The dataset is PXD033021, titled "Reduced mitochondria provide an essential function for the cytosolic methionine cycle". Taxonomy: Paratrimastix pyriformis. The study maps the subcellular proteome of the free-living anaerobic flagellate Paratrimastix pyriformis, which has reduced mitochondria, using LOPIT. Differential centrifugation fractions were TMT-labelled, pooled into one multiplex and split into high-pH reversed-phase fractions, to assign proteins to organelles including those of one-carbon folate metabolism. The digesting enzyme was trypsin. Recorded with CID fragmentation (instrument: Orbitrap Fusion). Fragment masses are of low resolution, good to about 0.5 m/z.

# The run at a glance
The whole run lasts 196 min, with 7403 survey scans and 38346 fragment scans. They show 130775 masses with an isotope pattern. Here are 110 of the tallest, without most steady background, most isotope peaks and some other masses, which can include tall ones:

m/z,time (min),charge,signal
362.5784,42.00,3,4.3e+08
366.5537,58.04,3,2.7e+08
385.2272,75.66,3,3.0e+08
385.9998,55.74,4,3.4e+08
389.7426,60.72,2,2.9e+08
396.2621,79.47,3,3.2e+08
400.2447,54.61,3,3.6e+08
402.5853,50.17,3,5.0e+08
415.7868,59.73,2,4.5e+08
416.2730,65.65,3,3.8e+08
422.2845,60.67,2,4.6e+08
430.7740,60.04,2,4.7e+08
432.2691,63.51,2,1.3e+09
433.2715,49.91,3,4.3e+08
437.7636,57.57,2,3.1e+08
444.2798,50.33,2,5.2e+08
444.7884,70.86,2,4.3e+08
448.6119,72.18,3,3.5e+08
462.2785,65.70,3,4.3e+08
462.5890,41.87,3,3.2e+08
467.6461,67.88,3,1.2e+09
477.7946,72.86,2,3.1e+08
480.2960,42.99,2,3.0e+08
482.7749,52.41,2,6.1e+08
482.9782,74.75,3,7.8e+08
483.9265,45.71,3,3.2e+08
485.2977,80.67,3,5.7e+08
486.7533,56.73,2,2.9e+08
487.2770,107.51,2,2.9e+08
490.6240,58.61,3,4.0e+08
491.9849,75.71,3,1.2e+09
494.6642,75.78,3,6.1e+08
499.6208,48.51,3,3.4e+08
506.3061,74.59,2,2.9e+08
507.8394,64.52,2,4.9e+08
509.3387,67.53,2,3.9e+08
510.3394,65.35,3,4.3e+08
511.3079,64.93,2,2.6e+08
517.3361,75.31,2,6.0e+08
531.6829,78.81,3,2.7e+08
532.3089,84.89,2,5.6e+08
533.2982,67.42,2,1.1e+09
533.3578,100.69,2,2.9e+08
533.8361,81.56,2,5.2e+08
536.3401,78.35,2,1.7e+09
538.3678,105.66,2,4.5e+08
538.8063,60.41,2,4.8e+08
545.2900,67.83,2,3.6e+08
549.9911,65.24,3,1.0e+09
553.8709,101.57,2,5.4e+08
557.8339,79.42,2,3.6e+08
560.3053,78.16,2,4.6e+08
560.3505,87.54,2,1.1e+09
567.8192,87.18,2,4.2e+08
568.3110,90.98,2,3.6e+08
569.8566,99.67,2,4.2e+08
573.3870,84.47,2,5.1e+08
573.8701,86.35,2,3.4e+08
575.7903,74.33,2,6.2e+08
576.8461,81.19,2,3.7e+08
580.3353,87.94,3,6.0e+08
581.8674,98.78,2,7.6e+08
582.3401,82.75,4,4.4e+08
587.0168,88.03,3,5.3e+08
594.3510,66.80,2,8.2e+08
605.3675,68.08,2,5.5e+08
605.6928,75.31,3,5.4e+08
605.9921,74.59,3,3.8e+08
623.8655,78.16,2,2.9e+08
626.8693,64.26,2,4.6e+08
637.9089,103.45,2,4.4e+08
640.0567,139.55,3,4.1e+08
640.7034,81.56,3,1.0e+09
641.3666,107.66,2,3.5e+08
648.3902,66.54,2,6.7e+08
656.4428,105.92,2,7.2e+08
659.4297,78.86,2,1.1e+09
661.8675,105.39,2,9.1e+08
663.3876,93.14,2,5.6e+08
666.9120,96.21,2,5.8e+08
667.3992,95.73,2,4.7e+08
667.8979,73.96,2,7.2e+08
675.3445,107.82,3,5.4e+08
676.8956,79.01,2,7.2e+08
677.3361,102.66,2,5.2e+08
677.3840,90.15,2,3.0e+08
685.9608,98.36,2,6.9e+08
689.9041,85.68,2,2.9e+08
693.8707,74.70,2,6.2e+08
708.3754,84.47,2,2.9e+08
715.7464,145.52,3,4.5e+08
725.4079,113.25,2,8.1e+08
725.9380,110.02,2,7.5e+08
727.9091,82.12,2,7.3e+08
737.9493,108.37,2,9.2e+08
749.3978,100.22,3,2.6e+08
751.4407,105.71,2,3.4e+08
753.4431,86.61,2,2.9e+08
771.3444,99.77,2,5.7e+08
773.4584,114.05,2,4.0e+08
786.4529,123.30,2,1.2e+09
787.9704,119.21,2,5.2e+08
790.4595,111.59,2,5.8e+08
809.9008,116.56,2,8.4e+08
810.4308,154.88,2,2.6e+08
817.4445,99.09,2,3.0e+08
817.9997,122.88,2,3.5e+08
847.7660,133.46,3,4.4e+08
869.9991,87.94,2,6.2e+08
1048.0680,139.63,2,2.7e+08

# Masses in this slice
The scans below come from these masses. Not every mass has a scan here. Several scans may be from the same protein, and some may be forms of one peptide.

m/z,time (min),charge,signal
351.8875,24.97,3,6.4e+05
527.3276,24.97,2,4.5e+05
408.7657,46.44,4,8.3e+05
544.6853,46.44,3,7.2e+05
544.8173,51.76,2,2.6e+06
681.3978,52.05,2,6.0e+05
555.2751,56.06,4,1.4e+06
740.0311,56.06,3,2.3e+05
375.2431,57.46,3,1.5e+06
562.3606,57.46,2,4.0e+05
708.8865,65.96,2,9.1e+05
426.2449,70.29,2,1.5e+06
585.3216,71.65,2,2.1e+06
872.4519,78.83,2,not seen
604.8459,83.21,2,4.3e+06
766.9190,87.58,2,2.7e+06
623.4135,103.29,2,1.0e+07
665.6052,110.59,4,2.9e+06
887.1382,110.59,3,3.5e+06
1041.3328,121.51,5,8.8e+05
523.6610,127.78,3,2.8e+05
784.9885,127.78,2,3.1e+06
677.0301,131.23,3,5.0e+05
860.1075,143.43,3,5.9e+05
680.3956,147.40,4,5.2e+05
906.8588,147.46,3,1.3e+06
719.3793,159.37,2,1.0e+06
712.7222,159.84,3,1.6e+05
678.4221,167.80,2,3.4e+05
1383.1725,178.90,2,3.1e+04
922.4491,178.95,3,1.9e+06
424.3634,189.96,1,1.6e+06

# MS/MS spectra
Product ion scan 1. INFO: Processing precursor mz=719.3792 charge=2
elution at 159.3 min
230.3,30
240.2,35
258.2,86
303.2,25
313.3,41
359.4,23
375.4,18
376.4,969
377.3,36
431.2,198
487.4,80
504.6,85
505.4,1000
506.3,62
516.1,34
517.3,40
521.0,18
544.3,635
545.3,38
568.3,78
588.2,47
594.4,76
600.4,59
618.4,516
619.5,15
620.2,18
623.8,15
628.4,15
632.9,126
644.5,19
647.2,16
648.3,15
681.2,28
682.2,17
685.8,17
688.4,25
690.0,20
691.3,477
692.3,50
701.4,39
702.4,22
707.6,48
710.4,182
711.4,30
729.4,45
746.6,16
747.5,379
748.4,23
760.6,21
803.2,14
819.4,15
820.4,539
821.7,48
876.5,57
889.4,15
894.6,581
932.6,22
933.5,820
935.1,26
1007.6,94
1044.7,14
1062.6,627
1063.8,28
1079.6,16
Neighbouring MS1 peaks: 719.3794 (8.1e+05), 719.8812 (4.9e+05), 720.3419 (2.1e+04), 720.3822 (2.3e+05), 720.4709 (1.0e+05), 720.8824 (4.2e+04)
Identified fragments:
y1	376.4
y2	505.4
y3	618.4
y4	747.5
y5	894.6
y6	1007.6
y6²⁺	504.6
y7²⁺	568.3
y8²⁺	632.9
b2	303.2
b3	431.2
b4	544.3
b5	691.3
b6	820.4
b7	933.5
b8	1062.6
y1-NH3	359.4
y2-H2O	487.4
y3-H2O	600.4
y4-H2O	729.4
y5-H2O	876.5
precursor-H2O²⁺	710.4
y1 M+1	377.3
y2 M+1	506.3
b4 M+1	545.3
y3 M+1	619.5
b5 M+1	692.3
y4 M+1	748.4
b8 M+1	1063.8
Rank 1: [Acetyl]-MEQLFELEK[TMT6plex] - 99%

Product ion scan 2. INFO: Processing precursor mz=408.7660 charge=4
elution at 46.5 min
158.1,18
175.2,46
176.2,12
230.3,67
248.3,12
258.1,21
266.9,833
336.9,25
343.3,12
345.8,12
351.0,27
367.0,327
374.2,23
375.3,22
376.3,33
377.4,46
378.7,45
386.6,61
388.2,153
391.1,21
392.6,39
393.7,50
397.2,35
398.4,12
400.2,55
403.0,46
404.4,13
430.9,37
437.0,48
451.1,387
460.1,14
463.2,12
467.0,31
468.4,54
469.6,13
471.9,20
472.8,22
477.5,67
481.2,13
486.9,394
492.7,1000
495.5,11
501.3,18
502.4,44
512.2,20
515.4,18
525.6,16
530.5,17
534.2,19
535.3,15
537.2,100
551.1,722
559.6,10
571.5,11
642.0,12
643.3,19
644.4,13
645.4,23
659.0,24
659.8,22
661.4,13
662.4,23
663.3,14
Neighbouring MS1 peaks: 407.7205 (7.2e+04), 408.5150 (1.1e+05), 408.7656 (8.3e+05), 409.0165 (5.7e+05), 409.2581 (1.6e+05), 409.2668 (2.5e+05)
Identified fragments:
y1	175.2
y2²⁺	266.9
y4²⁺	367.0
y6²⁺	467.0
b4²⁺	451.1
b6²⁺	551.1
Rank 1: [TMT6plex]-IK[TMT6plex]AEAEK[TMT6plex]R - 95%

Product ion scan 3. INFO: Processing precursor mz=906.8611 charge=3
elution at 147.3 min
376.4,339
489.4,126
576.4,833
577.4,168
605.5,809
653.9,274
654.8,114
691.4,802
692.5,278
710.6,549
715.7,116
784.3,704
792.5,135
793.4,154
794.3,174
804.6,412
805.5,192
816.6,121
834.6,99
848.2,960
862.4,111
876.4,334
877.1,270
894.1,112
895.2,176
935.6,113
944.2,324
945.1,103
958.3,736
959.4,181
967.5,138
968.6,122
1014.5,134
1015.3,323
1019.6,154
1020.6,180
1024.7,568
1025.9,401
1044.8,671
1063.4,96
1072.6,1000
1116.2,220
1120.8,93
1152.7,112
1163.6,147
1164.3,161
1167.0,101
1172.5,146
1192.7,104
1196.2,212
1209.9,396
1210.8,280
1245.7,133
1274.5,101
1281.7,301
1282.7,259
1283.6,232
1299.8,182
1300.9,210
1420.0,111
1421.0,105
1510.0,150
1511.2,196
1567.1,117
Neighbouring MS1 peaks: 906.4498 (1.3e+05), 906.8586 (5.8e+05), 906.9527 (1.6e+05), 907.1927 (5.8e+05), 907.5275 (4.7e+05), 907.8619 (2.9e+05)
Identified fragments:
y1	376.4
y2	489.4
y3	576.4
y4	691.4
y5	804.6
y7	1024.7
y8	1152.7
y9	1299.8
y11	1510.0
b9	1209.9
b9²⁺	605.5
b10²⁺	653.9
b11	1420.0
b11²⁺	710.6
b12	1567.1
b12²⁺	784.3
b13²⁺	848.2
b15²⁺	958.3
b16²⁺	1014.5
b17²⁺	1072.6
b19²⁺	1172.5
b9-NH3	1192.7
b17-H2O²⁺	1063.4
y13²⁺ or b14²⁺	876.4
y6 or b7	967.5
y3 M+1	577.4
y4 M+1	692.5
y5 M+1	805.5
y7 M+1	1025.9
b9 M+1	1210.8
b11 M+1	1421.0
Rank 1: [TMT6plex]-VGTRPINLEPIFQGYIDSLK[TMT6plex] - 99%

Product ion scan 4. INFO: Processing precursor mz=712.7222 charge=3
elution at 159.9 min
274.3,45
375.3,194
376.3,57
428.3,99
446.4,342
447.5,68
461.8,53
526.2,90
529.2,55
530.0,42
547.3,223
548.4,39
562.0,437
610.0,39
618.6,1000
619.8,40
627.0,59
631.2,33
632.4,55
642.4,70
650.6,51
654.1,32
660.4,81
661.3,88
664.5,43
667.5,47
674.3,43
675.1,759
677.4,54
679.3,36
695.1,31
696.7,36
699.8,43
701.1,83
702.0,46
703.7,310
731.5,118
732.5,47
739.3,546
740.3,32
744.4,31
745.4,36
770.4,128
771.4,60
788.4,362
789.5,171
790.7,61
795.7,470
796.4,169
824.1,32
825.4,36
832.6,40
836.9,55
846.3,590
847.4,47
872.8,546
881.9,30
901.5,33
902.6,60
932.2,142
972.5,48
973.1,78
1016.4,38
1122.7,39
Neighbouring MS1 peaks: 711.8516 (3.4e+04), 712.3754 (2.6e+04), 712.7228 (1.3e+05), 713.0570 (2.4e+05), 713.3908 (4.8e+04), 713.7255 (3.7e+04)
Identified fragments:
y3	375.3
y4	446.4
y5	547.3
y6	660.4
y7	731.5
y8	788.4
y19²⁺	872.8
b10	1122.7
b10²⁺	562.0
b11²⁺	618.6
b12²⁺	675.1
b13²⁺	703.7
b14²⁺	739.3
b15²⁺	795.7
b16²⁺	846.3
b18²⁺	932.2
y4-H2O	428.3
y6-H2O	642.4
y17-H2O²⁺ or y8-H2O	770.4
y3 M+1	376.3
y4 M+1	447.5
y5 M+1	548.4
y7 M+1	732.5
y8 M+1	789.5
Rank 1: [TMT6plex]-YDAGASGAEALLGALTATVR - 99%

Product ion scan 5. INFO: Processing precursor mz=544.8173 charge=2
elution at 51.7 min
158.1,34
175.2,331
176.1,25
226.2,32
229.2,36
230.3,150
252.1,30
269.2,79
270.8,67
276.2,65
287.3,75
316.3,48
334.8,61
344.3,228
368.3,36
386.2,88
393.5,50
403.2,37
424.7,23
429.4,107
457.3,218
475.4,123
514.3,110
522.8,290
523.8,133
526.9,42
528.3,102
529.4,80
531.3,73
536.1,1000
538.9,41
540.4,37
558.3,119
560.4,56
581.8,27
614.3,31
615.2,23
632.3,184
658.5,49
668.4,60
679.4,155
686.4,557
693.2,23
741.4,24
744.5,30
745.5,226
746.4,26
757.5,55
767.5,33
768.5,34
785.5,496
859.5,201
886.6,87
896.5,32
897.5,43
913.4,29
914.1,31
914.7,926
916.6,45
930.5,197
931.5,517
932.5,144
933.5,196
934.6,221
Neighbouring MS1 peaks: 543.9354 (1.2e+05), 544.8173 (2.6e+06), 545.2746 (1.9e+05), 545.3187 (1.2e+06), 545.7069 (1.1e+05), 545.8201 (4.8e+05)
Identified fragments:
y1	175.2
y3	403.2
y4	531.3
y5	632.3
y6	745.5
b1	344.3
b2	457.3
b3	558.3
b4	686.4
b5	785.5
b6	914.7
y1-NH3	158.1
y2-NH3	287.3
y3-NH3	386.2
y4-NH3	514.3
b3-H2O	540.4
b4-H2O	668.4
b5-H2O	767.5
b5-NH3	768.5
b6-H2O	896.5
b6-NH3	897.5
a1	316.3
a2	429.4
precursor-H2O²⁺	536.1
y6 M+1	746.4
Rank 1: [TMT6plex]-NLTQVER - 99%

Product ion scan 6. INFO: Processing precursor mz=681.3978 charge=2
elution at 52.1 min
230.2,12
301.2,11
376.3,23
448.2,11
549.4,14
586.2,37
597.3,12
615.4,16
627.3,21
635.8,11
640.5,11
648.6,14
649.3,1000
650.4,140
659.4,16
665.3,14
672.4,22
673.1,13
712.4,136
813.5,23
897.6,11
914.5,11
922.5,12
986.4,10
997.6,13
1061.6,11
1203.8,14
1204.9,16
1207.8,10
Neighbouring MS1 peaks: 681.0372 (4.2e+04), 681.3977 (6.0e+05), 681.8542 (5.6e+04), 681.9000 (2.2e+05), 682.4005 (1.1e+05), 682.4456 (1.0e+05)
Identified fragments:
y1	376.3
y5	712.4
y6	813.5
b1	301.2
b4	650.4
precursor-H2O²⁺	672.4
Rank 1: [TMT6plex]-AM[Oxidation]TTPPAAK[TMT6plex] - 99%

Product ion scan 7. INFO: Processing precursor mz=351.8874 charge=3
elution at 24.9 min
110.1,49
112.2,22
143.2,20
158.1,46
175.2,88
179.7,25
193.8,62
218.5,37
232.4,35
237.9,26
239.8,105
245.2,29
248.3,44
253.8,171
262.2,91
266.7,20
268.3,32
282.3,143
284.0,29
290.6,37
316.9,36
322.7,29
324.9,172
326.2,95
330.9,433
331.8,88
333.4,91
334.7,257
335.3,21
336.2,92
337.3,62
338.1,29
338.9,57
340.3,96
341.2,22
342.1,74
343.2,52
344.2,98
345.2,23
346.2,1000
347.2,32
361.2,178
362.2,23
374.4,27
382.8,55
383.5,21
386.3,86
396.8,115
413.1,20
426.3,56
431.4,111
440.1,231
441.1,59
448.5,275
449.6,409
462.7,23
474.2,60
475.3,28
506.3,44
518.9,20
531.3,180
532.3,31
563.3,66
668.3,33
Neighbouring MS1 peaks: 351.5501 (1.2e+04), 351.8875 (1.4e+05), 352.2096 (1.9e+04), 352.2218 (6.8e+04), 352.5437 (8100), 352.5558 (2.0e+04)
Identified fragments:
y1	175.2
y2	262.2
y3	361.2
y4	474.2
y5	531.3
y6²⁺	334.7
b1	386.3
b5²⁺	396.8
y2-NH3	245.2
y3-NH3	344.2
b3-NH3	563.3
b6-H2O²⁺	431.4
precursor-H2O³⁺	346.2
H immonium	110.1
y3 M+1	362.2
y5 M+1	532.3
Rank 1: [TMT6plex]-RHGIVSR - 99%

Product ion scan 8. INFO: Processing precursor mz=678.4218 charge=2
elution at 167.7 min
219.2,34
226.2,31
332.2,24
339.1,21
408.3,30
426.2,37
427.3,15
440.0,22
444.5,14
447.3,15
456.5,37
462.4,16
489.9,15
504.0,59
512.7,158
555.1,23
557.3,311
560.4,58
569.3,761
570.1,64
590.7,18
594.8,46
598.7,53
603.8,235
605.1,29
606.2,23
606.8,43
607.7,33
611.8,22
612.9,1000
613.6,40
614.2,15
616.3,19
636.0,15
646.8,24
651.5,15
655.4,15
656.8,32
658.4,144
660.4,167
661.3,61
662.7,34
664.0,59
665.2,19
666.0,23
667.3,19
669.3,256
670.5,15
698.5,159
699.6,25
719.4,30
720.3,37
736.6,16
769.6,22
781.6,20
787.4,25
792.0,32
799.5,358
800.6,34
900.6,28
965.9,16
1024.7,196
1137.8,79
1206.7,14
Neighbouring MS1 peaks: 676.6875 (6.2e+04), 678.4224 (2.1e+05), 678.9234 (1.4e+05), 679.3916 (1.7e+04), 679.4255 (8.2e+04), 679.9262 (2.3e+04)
Identified fragments:
y2	219.2
y3	332.2
y5	557.3
y6	658.4
y7	787.4
y8	900.6
b2	456.5
b3	569.3
b4	698.5
b5	799.5
b7	1024.7
b8	1137.8
precursor-H2O²⁺	669.3
b4 M+1	699.6
b5 M+1	800.6
Rank 1: [TMT6plex]-LLLETPQLSL - 99%

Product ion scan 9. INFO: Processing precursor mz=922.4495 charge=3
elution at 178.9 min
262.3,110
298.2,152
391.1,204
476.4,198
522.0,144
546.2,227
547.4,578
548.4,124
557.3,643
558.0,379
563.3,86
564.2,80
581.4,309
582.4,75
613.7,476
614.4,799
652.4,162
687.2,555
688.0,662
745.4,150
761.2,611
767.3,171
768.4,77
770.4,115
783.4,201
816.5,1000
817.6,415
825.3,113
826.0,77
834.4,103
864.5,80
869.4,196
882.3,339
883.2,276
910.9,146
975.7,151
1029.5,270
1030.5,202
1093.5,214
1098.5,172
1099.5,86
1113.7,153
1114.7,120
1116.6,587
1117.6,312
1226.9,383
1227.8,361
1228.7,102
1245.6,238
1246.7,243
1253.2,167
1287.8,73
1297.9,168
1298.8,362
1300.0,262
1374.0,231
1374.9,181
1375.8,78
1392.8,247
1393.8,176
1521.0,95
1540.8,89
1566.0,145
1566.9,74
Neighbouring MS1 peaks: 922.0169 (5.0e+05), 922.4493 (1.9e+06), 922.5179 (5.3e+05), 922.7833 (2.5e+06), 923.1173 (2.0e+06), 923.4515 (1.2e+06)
Identified fragments:
y2	262.3
y3	391.1
y4	581.4
y5	652.4
y6	767.3
y7	882.3
y8	1029.5
y9	1116.6
y10	1245.6
y11	1392.8
y12²⁺	770.4
y16²⁺	975.7
b2	476.4
b3	547.4
b5	745.4
b6	816.5
b8²⁺	522.0
b9	1113.7
b10	1226.9
b11	1374.0
b11²⁺	687.2
b12	1521.0
b12²⁺	761.2
b14²⁺	869.4
b18²⁺	1093.5
y4-H2O	563.3
y7-H2O	864.5
y9-H2O	1098.5
b3 M+1	548.4
y4 M+1	582.4
y6 M+1	768.4
b6 M+1	817.6
y8 M+1	1030.5
y9-H2O M+1	1099.5
b9 M+1	1114.7
y9 M+1	1117.6
b10 M+1	1227.8
b11 M+1	1374.9
y11 M+1	1393.8
Rank 1: [TMT6plex]-FVAPTAPEALFFESFDDAW[Trp->Kynurenin]ESR - 90%

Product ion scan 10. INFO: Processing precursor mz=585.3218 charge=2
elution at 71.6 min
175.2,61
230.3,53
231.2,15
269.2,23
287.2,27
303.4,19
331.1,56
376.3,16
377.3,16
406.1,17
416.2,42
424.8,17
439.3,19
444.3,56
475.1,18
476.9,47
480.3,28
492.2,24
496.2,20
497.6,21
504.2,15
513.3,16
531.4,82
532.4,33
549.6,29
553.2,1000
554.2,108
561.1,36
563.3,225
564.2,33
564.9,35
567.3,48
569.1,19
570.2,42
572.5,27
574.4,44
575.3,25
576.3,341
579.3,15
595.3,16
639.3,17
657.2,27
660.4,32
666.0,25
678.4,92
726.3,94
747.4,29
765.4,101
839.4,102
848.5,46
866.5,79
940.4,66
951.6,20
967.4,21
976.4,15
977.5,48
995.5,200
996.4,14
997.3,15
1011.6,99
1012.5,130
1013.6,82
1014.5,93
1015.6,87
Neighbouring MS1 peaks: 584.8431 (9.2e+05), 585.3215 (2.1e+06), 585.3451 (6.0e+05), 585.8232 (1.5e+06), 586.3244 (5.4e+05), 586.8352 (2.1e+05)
Identified fragments:
y1	175.2
y4	492.2
y6	726.3
y7	839.4
b1	331.1
b2	444.3
b3	531.4
b4	678.4
b5	765.4
b6	866.5
b7	995.5
y2-NH3	287.2
b4-H2O	660.4
b5-H2O	747.4
b6-H2O	848.5
b7-H2O	977.5
a2	416.2
precursor-H2O²⁺	576.3
b3 M+1	532.4
b7 M+1	996.4
Rank 1: [TMT6plex]-TISFSTER - 99%

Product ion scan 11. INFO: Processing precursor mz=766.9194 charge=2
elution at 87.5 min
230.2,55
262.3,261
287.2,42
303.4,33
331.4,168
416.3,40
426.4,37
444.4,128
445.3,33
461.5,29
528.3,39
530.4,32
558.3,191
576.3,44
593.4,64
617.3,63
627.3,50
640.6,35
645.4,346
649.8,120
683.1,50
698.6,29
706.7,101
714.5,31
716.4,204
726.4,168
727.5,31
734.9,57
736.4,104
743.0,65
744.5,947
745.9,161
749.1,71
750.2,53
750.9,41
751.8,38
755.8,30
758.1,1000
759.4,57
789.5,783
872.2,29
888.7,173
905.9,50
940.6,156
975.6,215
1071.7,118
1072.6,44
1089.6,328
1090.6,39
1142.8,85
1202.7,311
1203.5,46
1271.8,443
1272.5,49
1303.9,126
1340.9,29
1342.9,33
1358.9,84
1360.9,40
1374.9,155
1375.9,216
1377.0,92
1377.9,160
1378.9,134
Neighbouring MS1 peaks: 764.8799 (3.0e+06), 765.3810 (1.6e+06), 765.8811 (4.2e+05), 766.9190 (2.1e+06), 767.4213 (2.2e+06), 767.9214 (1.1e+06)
Identified fragments:
y2	262.3
y5	593.4
y7	789.5
y8	888.7
y9	975.6
y10	1089.6
y11	1202.7
b1	331.4
b2	444.4
b3	558.3
b4	645.4
b5	744.5
b7	940.6
b8	1071.7
b9	1142.8
b10	1271.8
b11	1358.9
y5-NH3	576.3
b2-H2O	426.4
b5-H2O	726.4
b11-H2O	1340.9
a1	303.4
a2	416.3
a3	530.4
a5	716.4
precursor-H2O²⁺	758.1
y10 M+1	1090.6
y11 M+1	1203.5
Rank 1: [TMT6plex]-TLNSVPVMAESR - 99%

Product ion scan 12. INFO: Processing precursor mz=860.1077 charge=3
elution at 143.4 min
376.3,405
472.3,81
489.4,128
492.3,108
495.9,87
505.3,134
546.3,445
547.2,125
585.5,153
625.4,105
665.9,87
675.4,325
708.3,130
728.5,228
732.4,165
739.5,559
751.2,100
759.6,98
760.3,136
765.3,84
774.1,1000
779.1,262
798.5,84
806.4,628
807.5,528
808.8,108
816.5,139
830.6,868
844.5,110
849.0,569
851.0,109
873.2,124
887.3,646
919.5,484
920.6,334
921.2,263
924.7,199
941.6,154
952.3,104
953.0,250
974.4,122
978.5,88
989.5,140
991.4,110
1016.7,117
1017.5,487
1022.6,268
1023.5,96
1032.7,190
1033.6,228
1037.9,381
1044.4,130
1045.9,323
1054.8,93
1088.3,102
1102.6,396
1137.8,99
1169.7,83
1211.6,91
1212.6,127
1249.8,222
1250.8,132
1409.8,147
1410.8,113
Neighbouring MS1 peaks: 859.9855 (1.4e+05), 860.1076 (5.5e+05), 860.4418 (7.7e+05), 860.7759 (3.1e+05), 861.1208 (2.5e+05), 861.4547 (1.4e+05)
Identified fragments:
y1	376.3
y2	489.4
y3	546.3
y4	675.4
y5	806.4
y6	919.5
y7	1032.7
y8	1169.7
y8²⁺	585.5
y11²⁺	779.1
y16²⁺	1044.4
b2	492.3
b4	708.3
b7	1022.6
b9²⁺	625.4
b10	1409.8
b11²⁺	774.1
b12²⁺	830.6
b13²⁺	887.3
b16²⁺	1045.9
y2-NH3	472.3
y3 M+1	547.2
y6 M+1	920.6
b7 M+1	1023.5
b10 M+1	1410.8
Rank 1: [TMT6plex]-FDSEQADNIC[Carbamidomethyl]HLIMEGIK[TMT6plex] - 99%

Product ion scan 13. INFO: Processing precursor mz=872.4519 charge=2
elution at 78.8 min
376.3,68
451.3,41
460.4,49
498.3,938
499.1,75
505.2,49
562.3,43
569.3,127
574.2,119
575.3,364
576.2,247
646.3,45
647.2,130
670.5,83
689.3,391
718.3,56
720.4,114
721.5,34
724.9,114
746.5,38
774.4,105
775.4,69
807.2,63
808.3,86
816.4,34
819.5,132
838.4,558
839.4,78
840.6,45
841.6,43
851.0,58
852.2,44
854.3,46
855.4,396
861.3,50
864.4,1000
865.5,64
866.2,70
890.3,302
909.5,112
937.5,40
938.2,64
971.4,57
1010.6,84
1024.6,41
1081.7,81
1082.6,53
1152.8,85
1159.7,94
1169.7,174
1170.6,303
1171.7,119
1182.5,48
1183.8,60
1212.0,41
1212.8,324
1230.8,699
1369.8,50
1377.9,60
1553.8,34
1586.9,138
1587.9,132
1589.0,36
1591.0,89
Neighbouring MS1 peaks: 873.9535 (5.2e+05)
Identified fragments:
y1	376.3
y2	562.3
y4	720.4
y8	1169.7
b2	460.4
b3	575.3
b5	774.4
b6	937.5
b7	1024.6
b9	1182.5
a5	746.5
a6	909.5
b8 or y7-NH3	1081.7
precursor-NH3²⁺	864.4
y4 M+1	721.5
Rank 1: [TMT6plex]-TQ[Deamidated]DAQYSGTWK[TMT6plex] - 95%

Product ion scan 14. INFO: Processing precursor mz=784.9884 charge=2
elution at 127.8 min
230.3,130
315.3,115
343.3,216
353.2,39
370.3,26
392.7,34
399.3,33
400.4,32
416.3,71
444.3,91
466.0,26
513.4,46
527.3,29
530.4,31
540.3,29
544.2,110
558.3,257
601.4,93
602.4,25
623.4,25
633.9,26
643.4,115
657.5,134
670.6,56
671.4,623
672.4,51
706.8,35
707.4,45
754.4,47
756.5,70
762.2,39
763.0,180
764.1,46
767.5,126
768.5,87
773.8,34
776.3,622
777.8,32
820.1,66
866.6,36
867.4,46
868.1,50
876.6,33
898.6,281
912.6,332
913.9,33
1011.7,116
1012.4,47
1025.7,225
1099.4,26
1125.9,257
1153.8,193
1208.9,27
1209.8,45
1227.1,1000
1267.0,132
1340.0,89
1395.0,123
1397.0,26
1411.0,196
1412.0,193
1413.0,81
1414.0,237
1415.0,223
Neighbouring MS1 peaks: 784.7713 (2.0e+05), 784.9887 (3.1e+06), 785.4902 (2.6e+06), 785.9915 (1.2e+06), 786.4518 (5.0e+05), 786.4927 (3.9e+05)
Identified fragments:
y4	544.2
y5	657.5
y7	898.6
y8	1011.7
y9	1125.9
y10	1227.1
b1	343.3
b2	444.3
b3	558.3
b4	671.4
b6	912.6
b7	1025.7
b8	1153.8
b9	1267.0
b10	1395.0
y3-NH3	399.3
y4-NH3	527.3
y10-H2O	1208.9
y10-NH3	1209.8
b3-H2O	540.3
a1	315.3
a3	530.4
a4	643.4
a5	756.5
b5-NH3 or y6-H2O	767.5
precursor-H2O²⁺	776.3
b4 M+1	672.4
Rank 1: [TMT6plex]-ITNLIQLQLQR - 99%

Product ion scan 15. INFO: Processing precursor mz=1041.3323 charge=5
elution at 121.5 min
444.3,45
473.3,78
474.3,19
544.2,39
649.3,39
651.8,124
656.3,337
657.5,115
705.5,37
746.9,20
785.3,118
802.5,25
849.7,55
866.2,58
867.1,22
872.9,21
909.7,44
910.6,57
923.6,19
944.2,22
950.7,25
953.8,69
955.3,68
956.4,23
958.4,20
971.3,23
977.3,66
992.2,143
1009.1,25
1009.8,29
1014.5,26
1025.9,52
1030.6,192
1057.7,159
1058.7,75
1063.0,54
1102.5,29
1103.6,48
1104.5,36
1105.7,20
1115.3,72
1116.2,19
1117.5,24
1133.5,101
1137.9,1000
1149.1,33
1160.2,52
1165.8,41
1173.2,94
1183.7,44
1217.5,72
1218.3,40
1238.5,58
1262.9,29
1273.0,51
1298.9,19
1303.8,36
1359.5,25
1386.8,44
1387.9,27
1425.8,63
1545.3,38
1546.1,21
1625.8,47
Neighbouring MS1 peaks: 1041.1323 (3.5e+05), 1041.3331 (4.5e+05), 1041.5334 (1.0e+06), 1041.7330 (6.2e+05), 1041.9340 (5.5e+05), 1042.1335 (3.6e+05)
Identified fragments:
y2	473.3
y3	544.2
y5	802.5
y7	1103.6
y14²⁺	1009.1
y15²⁺	1057.7
y19²⁺	1303.8
y21²⁺	1425.8
y24²⁺	1625.8
b2	444.3
b4	656.3
b7	955.3
b20³⁺	992.2
b21²⁺	1545.3
b21³⁺	1030.6
y5-NH3	785.3
y2 M+1	474.3
b4 M+1	657.5
b7 M+1	956.4
y7 M+1	1104.5
Rank 1: [TMT6plex]-TIPDPSDK[TMT6plex]K[TMT6plex]PADWVDN[Deamidated]EMMDDPTATK[TMT6plex]PADWDEEAPK[TMT6plex] - 45%; [TMT6plex]-TIPDPSDK[TMT6plex]K[TMT6plex]PADWVDNEMMDDPTATK[TMT6plex]PADWDEEAPK[TMT6plex] selected as M+1 - 35%; other - 20%
Deamidation and a 13C precursor both add about 1 Da.

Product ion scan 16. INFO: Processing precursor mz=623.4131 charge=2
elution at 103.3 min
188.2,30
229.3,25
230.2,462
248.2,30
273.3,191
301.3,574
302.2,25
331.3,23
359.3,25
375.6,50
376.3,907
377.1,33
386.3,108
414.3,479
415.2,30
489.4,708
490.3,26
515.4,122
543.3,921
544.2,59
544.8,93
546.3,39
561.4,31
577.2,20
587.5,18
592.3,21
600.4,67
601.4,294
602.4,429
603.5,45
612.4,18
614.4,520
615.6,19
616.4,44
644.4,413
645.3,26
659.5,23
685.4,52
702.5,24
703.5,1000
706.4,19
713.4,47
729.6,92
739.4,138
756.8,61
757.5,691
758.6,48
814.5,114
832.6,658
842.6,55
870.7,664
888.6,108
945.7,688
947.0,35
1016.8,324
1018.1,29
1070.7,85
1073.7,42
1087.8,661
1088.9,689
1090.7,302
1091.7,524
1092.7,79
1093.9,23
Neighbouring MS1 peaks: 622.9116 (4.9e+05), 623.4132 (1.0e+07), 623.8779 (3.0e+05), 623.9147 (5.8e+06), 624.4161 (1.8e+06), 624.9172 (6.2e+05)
Identified fragments:
y1	376.3
y2	489.4
y3	602.4
y4	703.5
y5	832.6
y6	945.7
b1	301.3
b2	414.3
b3	543.3
b4	644.4
b5	757.5
b6	870.7
y1-NH3	359.3
y5-H2O	814.5
b5-H2O	739.4
a1	273.3
a2	386.3
a3	515.4
a4	616.4
a6	842.6
precursor-H2O²⁺	614.4
b2 M+1	415.2
y2 M+1	490.3
b3 M+1	544.2
y3 M+1	603.5
b4 M+1	645.3
b5 M+1	758.6
Rank 1: [TMT6plex]-ALETLIK[TMT6plex] - 50%; [TMT6plex]-ALETLLK[TMT6plex] - 50%
The I/L forms fit the peaks equally well.

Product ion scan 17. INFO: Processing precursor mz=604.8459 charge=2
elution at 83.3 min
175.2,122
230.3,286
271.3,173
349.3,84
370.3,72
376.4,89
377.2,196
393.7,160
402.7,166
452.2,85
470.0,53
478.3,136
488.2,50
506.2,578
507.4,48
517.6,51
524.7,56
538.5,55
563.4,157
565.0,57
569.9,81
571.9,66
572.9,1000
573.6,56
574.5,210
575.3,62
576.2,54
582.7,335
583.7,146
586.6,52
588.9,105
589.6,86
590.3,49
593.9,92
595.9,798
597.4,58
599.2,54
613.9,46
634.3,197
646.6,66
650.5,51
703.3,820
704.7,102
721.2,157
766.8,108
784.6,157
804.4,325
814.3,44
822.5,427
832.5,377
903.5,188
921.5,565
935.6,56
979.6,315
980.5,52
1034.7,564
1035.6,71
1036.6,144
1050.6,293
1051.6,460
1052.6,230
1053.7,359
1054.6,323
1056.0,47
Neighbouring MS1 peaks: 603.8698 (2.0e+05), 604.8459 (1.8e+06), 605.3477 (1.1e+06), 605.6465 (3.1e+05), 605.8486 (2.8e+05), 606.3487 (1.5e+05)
Identified fragments:
y1	175.2
y7	703.3
y8	832.5
b1	377.2
b2	506.2
b3	563.4
b4	634.3
b5	721.2
b6	822.5
b7	921.5
b8	1034.7
y3-NH3	370.3
y8-H2O	814.3
b6-H2O	804.4
b7-H2O	903.5
a1	349.3
a2	478.3
precursor-H2O²⁺	595.9
b2 M+1	507.4
b8 M+1	1035.6
Rank 1: [TMT6plex]-FEGASTVLR - 99%

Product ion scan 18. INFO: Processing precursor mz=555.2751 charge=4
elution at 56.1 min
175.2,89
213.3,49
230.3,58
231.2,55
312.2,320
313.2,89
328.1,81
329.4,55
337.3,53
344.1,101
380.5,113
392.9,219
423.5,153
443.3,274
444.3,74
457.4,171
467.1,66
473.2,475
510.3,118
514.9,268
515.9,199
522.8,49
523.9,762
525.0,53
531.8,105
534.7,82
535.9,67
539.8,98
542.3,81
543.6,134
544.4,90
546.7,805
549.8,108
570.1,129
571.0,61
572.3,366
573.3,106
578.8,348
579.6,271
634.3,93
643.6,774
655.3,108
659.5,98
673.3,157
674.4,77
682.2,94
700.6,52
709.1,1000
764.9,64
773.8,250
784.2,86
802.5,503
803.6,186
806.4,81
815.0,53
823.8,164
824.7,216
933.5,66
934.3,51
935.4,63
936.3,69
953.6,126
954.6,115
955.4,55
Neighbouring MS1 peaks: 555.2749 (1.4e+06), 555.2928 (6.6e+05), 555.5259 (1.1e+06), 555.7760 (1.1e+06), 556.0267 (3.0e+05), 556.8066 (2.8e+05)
Identified fragments:
y1	175.2
y2	312.2
y5²⁺	457.4
y6²⁺	514.9
y7²⁺	578.8
y8²⁺	643.6
y9²⁺	709.1
y9³⁺	473.2
y11²⁺	823.8
y11³⁺	549.8
b1	344.1
b2	443.3
b3	572.3
b4	673.3
b5	802.5
b6	933.5
b7²⁺	531.8
y11-H2O²⁺	815.0
b4-H2O	655.3
b7-H2O²⁺	522.8
b2 M+1	444.3
b3 M+1	573.3
b4 M+1	674.4
b5 M+1	803.6
b6 M+1	934.3
Rank 1: [TMT6plex]-NVETEMEQDK[TMT6plex]EDHR - 99%

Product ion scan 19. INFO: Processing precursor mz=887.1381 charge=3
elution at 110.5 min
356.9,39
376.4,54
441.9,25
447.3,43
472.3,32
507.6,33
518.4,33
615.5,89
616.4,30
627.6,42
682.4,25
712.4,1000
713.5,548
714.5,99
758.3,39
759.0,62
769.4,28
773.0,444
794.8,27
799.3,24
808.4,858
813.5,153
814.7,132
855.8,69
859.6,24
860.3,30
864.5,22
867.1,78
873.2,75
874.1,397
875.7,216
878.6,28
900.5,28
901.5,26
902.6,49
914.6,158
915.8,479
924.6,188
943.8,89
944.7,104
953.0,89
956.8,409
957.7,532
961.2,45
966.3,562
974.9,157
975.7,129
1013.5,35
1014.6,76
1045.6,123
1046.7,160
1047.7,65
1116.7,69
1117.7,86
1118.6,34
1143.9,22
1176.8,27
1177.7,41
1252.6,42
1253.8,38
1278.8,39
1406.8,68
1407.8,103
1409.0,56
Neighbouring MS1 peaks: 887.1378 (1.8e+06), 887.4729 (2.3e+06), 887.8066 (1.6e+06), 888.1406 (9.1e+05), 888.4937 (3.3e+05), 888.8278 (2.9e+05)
Relative to scan 6, the neutral mass is about 1297.61 Da heavier. Shared peaks include that scan's y1, y5 and y6.
Identified fragments:
y1	376.4
y2	447.3
y3	518.4
y4	615.5
y5	712.4
y5²⁺	356.9
y6	813.5
y7	914.6
y8	1045.6
y9	1116.7
y10²⁺	627.6
b2	472.3
b4	682.4
b5	769.4
b6	900.5
b7	1013.5
b8	1176.8
b10	1406.8
b12²⁺	808.4
b15²⁺	974.9
b13-H2O²⁺	864.5
y4 M+1	616.4
y5 M+1	713.5
Rank 1: [TMT6plex]-QNPISMLYTEHAMTTPPAAK[TMT6plex] - 99%

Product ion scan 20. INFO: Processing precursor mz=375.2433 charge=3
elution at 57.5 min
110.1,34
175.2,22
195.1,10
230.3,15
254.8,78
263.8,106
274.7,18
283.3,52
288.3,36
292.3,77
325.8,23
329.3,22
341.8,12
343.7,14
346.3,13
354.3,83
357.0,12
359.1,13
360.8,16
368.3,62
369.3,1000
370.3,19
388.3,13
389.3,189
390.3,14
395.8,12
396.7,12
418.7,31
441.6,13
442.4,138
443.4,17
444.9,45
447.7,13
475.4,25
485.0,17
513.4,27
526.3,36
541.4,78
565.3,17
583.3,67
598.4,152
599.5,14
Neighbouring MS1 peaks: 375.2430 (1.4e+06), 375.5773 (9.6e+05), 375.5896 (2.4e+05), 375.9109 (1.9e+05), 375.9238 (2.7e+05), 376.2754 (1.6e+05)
Identified fragments:
y1	175.2
y2	288.3
y3	389.3
y4	526.3
y4²⁺	263.8
y5	583.3
y5²⁺	292.3
b1	329.3
b2	442.4
b3	541.4
b4	598.4
b5²⁺	368.3
b7²⁺	475.4
y4-H2O²⁺	254.8
y5-H2O²⁺	283.3
a3	513.4
precursor-H2O³⁺	369.3
H immonium	110.1
y3 M+1	390.3
b2 M+1	443.4
b4 M+1	599.5
Rank 1: [TMT6plex]-VLVGHTLR - 99%

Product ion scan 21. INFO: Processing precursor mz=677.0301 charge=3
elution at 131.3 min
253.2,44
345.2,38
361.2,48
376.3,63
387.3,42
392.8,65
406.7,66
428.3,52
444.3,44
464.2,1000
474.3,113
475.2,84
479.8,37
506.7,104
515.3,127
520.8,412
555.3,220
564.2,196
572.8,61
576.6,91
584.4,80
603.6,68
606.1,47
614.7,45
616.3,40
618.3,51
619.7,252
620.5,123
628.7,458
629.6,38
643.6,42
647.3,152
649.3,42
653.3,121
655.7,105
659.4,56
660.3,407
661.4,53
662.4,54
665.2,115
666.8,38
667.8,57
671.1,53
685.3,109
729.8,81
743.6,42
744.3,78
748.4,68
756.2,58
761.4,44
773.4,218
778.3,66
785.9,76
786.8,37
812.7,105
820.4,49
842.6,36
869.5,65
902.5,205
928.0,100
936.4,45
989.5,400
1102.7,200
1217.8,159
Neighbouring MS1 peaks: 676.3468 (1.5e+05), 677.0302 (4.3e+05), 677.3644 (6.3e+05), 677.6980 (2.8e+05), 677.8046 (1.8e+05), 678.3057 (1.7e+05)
Identified fragments:
y3	387.3
y4	474.3
y5	660.3
y6	773.4
y7	902.5
y8	989.5
y9	1102.7
b2	444.3
b3	515.3
b5²⁺	406.7
b6²⁺	464.2
b7²⁺	520.8
b8²⁺	564.2
b9²⁺	628.7
b10²⁺	685.3
b11²⁺	778.3
b14²⁺	928.0
b8-H2O²⁺	555.3
b9-H2O²⁺	619.7
b13-H2O²⁺	869.5
a4	647.3
y5 M+1	661.4
Rank 1: [TMT6plex]-TLAC[Carbamidomethyl]HDLSEIWSIVR - 99%

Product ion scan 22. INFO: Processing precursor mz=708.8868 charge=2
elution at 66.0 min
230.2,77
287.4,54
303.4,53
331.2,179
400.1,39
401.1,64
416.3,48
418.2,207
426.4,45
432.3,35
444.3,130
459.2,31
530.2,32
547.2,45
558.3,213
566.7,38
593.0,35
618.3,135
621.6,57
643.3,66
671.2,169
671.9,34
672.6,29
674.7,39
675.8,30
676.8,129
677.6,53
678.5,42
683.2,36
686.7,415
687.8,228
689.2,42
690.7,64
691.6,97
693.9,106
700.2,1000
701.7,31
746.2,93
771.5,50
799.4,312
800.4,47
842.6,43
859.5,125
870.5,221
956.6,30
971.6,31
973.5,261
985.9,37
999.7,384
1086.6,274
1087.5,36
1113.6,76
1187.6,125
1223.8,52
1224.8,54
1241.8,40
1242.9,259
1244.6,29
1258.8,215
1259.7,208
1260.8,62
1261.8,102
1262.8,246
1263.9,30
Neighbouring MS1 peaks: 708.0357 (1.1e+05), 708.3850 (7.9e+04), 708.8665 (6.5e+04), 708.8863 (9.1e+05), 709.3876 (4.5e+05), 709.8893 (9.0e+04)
Identified fragments:
y3	418.2
y4	547.2
y5	618.3
y6	746.2
y7	859.5
y8	973.5
y9	1086.6
b1	331.2
b2	444.3
b3	558.3
b5	799.4
b6	870.5
b7	999.7
b8	1113.6
y3-H2O	400.1
y3-NH3	401.1
y4-NH3	530.2
y8-NH3	956.6
b2-H2O	426.4
a1	303.4
a2	416.3
a7	971.6
precursor-H2O²⁺	700.2
b5 M+1	800.4
y9 M+1	1087.5
Rank 1: [TMT6plex]-TINLQAENER - 99%

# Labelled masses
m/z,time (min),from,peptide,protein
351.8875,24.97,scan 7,[TMT6plex]-RHGIVSR,Calnexin (A0ABQ8UVM9)
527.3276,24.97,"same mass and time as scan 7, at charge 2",[TMT6plex]-RHGIVSR,Calnexin (A0ABQ8UVM9)
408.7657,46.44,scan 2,[TMT6plex]-IK[TMT6plex]AEAEK[TMT6plex]R,Calnexin (A0ABQ8UVM9)
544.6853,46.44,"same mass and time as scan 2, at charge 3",[TMT6plex]-IK[TMT6plex]AEAEK[TMT6plex]R,Calnexin (A0ABQ8UVM9)
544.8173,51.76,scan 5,[TMT6plex]-NLTQVER,Component of dynein regulatory complex (A0ABQ8UIJ5)
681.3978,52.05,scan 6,[TMT6plex]-AM[Oxidation]TTPPAAK[TMT6plex],Calnexin (A0ABQ8UVM9)
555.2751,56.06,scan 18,[TMT6plex]-NVETEMEQDK[TMT6plex]EDHR,Component of dynein regulatory complex (A0ABQ8UIJ5)
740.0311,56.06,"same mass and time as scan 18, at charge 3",[TMT6plex]-NVETEMEQDK[TMT6plex]EDHR,Component of dynein regulatory complex (A0ABQ8UIJ5)
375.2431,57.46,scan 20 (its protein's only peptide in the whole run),[TMT6plex]-VLVGHTLR,RNA exonuclease 4 (A0ABQ8UWB7) (rests on one peptide)
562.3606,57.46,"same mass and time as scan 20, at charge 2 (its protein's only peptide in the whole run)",[TMT6plex]-VLVGHTLR,RNA exonuclease 4 (A0ABQ8UWB7) (rests on one peptide)
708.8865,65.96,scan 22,[TMT6plex]-TINLQAENER,Calnexin (A0ABQ8UVM9)
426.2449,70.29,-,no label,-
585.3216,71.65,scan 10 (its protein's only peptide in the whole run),[TMT6plex]-TISFSTER,Fibronectin type-III domain-containing protein (A0ABQ8UQI7) (rests on one peptide)
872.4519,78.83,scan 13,[TMT6plex]-TQ[Deamidated]DAQYSGTWK[TMT6plex],Calnexin (A0ABQ8UVM9)
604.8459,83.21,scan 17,[TMT6plex]-FEGASTVLR,CRE-RME-8 protein (A0ABQ8UXX0)
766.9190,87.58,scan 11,[TMT6plex]-TLNSVPVMAESR,CRE-RME-8 protein (A0ABQ8UXX0)
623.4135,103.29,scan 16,[TMT6plex]-ALETLIK[TMT6plex] (I or L uncertain),Calnexin (A0ABQ8UVM9)
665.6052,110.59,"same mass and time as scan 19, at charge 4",[TMT6plex]-QNPISMLYTEHAMTTPPAAK[TMT6plex],Calnexin (A0ABQ8UVM9)
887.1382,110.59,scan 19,[TMT6plex]-QNPISMLYTEHAMTTPPAAK[TMT6plex],Calnexin (A0ABQ8UVM9)
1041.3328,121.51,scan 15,[TMT6plex]-TIPDPSDK[TMT6plex]K[TMT6plex]PADWVDN[Deamidated]EMMDDPTATK[TMT6plex]PADWDEEAPK[TMT6plex] (uncertain),Calnexin (A0ABQ8UVM9)
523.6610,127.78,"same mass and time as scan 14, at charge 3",[TMT6plex]-ITNLIQLQLQR,CRE-RME-8 protein (A0ABQ8UXX0)
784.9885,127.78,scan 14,[TMT6plex]-ITNLIQLQLQR,CRE-RME-8 protein (A0ABQ8UXX0)
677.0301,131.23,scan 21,[TMT6plex]-TLAC[Carbamidomethyl]HDLSEIWSIVR,CRE-RME-8 protein (A0ABQ8UXX0)
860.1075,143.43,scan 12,[TMT6plex]-FDSEQADNIC[Carbamidomethyl]HLIMEGIK[TMT6plex],CRE-RME-8 protein (A0ABQ8UXX0)
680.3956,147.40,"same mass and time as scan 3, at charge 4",[TMT6plex]-VGTRPINLEPIFQGYIDSLK[TMT6plex],"KRT2 of Homo sapiens (or a close relative), a contaminant"
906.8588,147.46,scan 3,[TMT6plex]-VGTRPINLEPIFQGYIDSLK[TMT6plex],"KRT2 of Homo sapiens (or a close relative), a contaminant"
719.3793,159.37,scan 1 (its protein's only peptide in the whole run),[Acetyl]-MEQLFELEK[TMT6plex],Uncharacterized protein (A0ABQ8UEP6) (rests on one peptide)
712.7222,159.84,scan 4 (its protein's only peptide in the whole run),[TMT6plex]-YDAGASGAEALLGALTATVR,Importin N-terminal domain-containing protein (A0ABQ8ULN6) (rests on one peptide)
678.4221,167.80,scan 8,[TMT6plex]-LLLETPQLSL,Calnexin (A0ABQ8UVM9)
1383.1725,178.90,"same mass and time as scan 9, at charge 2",[TMT6plex]-FVAPTAPEALFFESFDDAW[Trp->Kynurenin]ESR,Calnexin (A0ABQ8UVM9)
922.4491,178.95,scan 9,[TMT6plex]-FVAPTAPEALFFESFDDAW[Trp->Kynurenin]ESR,Calnexin (A0ABQ8UVM9)
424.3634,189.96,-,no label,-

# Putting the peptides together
- Scans 2, 6, 7, 8, 9, 13, 15, 16, 19 and 22: 10 peptides of Calnexin (PAPYR_413, A0ABQ8UVM9). These scans cover residues 48-57, 138-144, 459-480, 484-494, 517-523, 556-565, 597-616, 661-696 and 850-857 of its 1013 residues.
- Scans 5 and 18: 2 peptides of Component of dynein regulatory complex (PAPYR_5113, A0ABQ8UIJ5). These scans cover residues 53-59 and 82-95 of its 604 residues.
- Scans 11, 12, 14, 17 and 21: 5 peptides of CRE-RME-8 protein (PAPYR_609, A0ABQ8UXX0). These scans cover residues 177-194, 265-279, 344-354, 1269-1277 and 1977-1988 of its 2511 residues.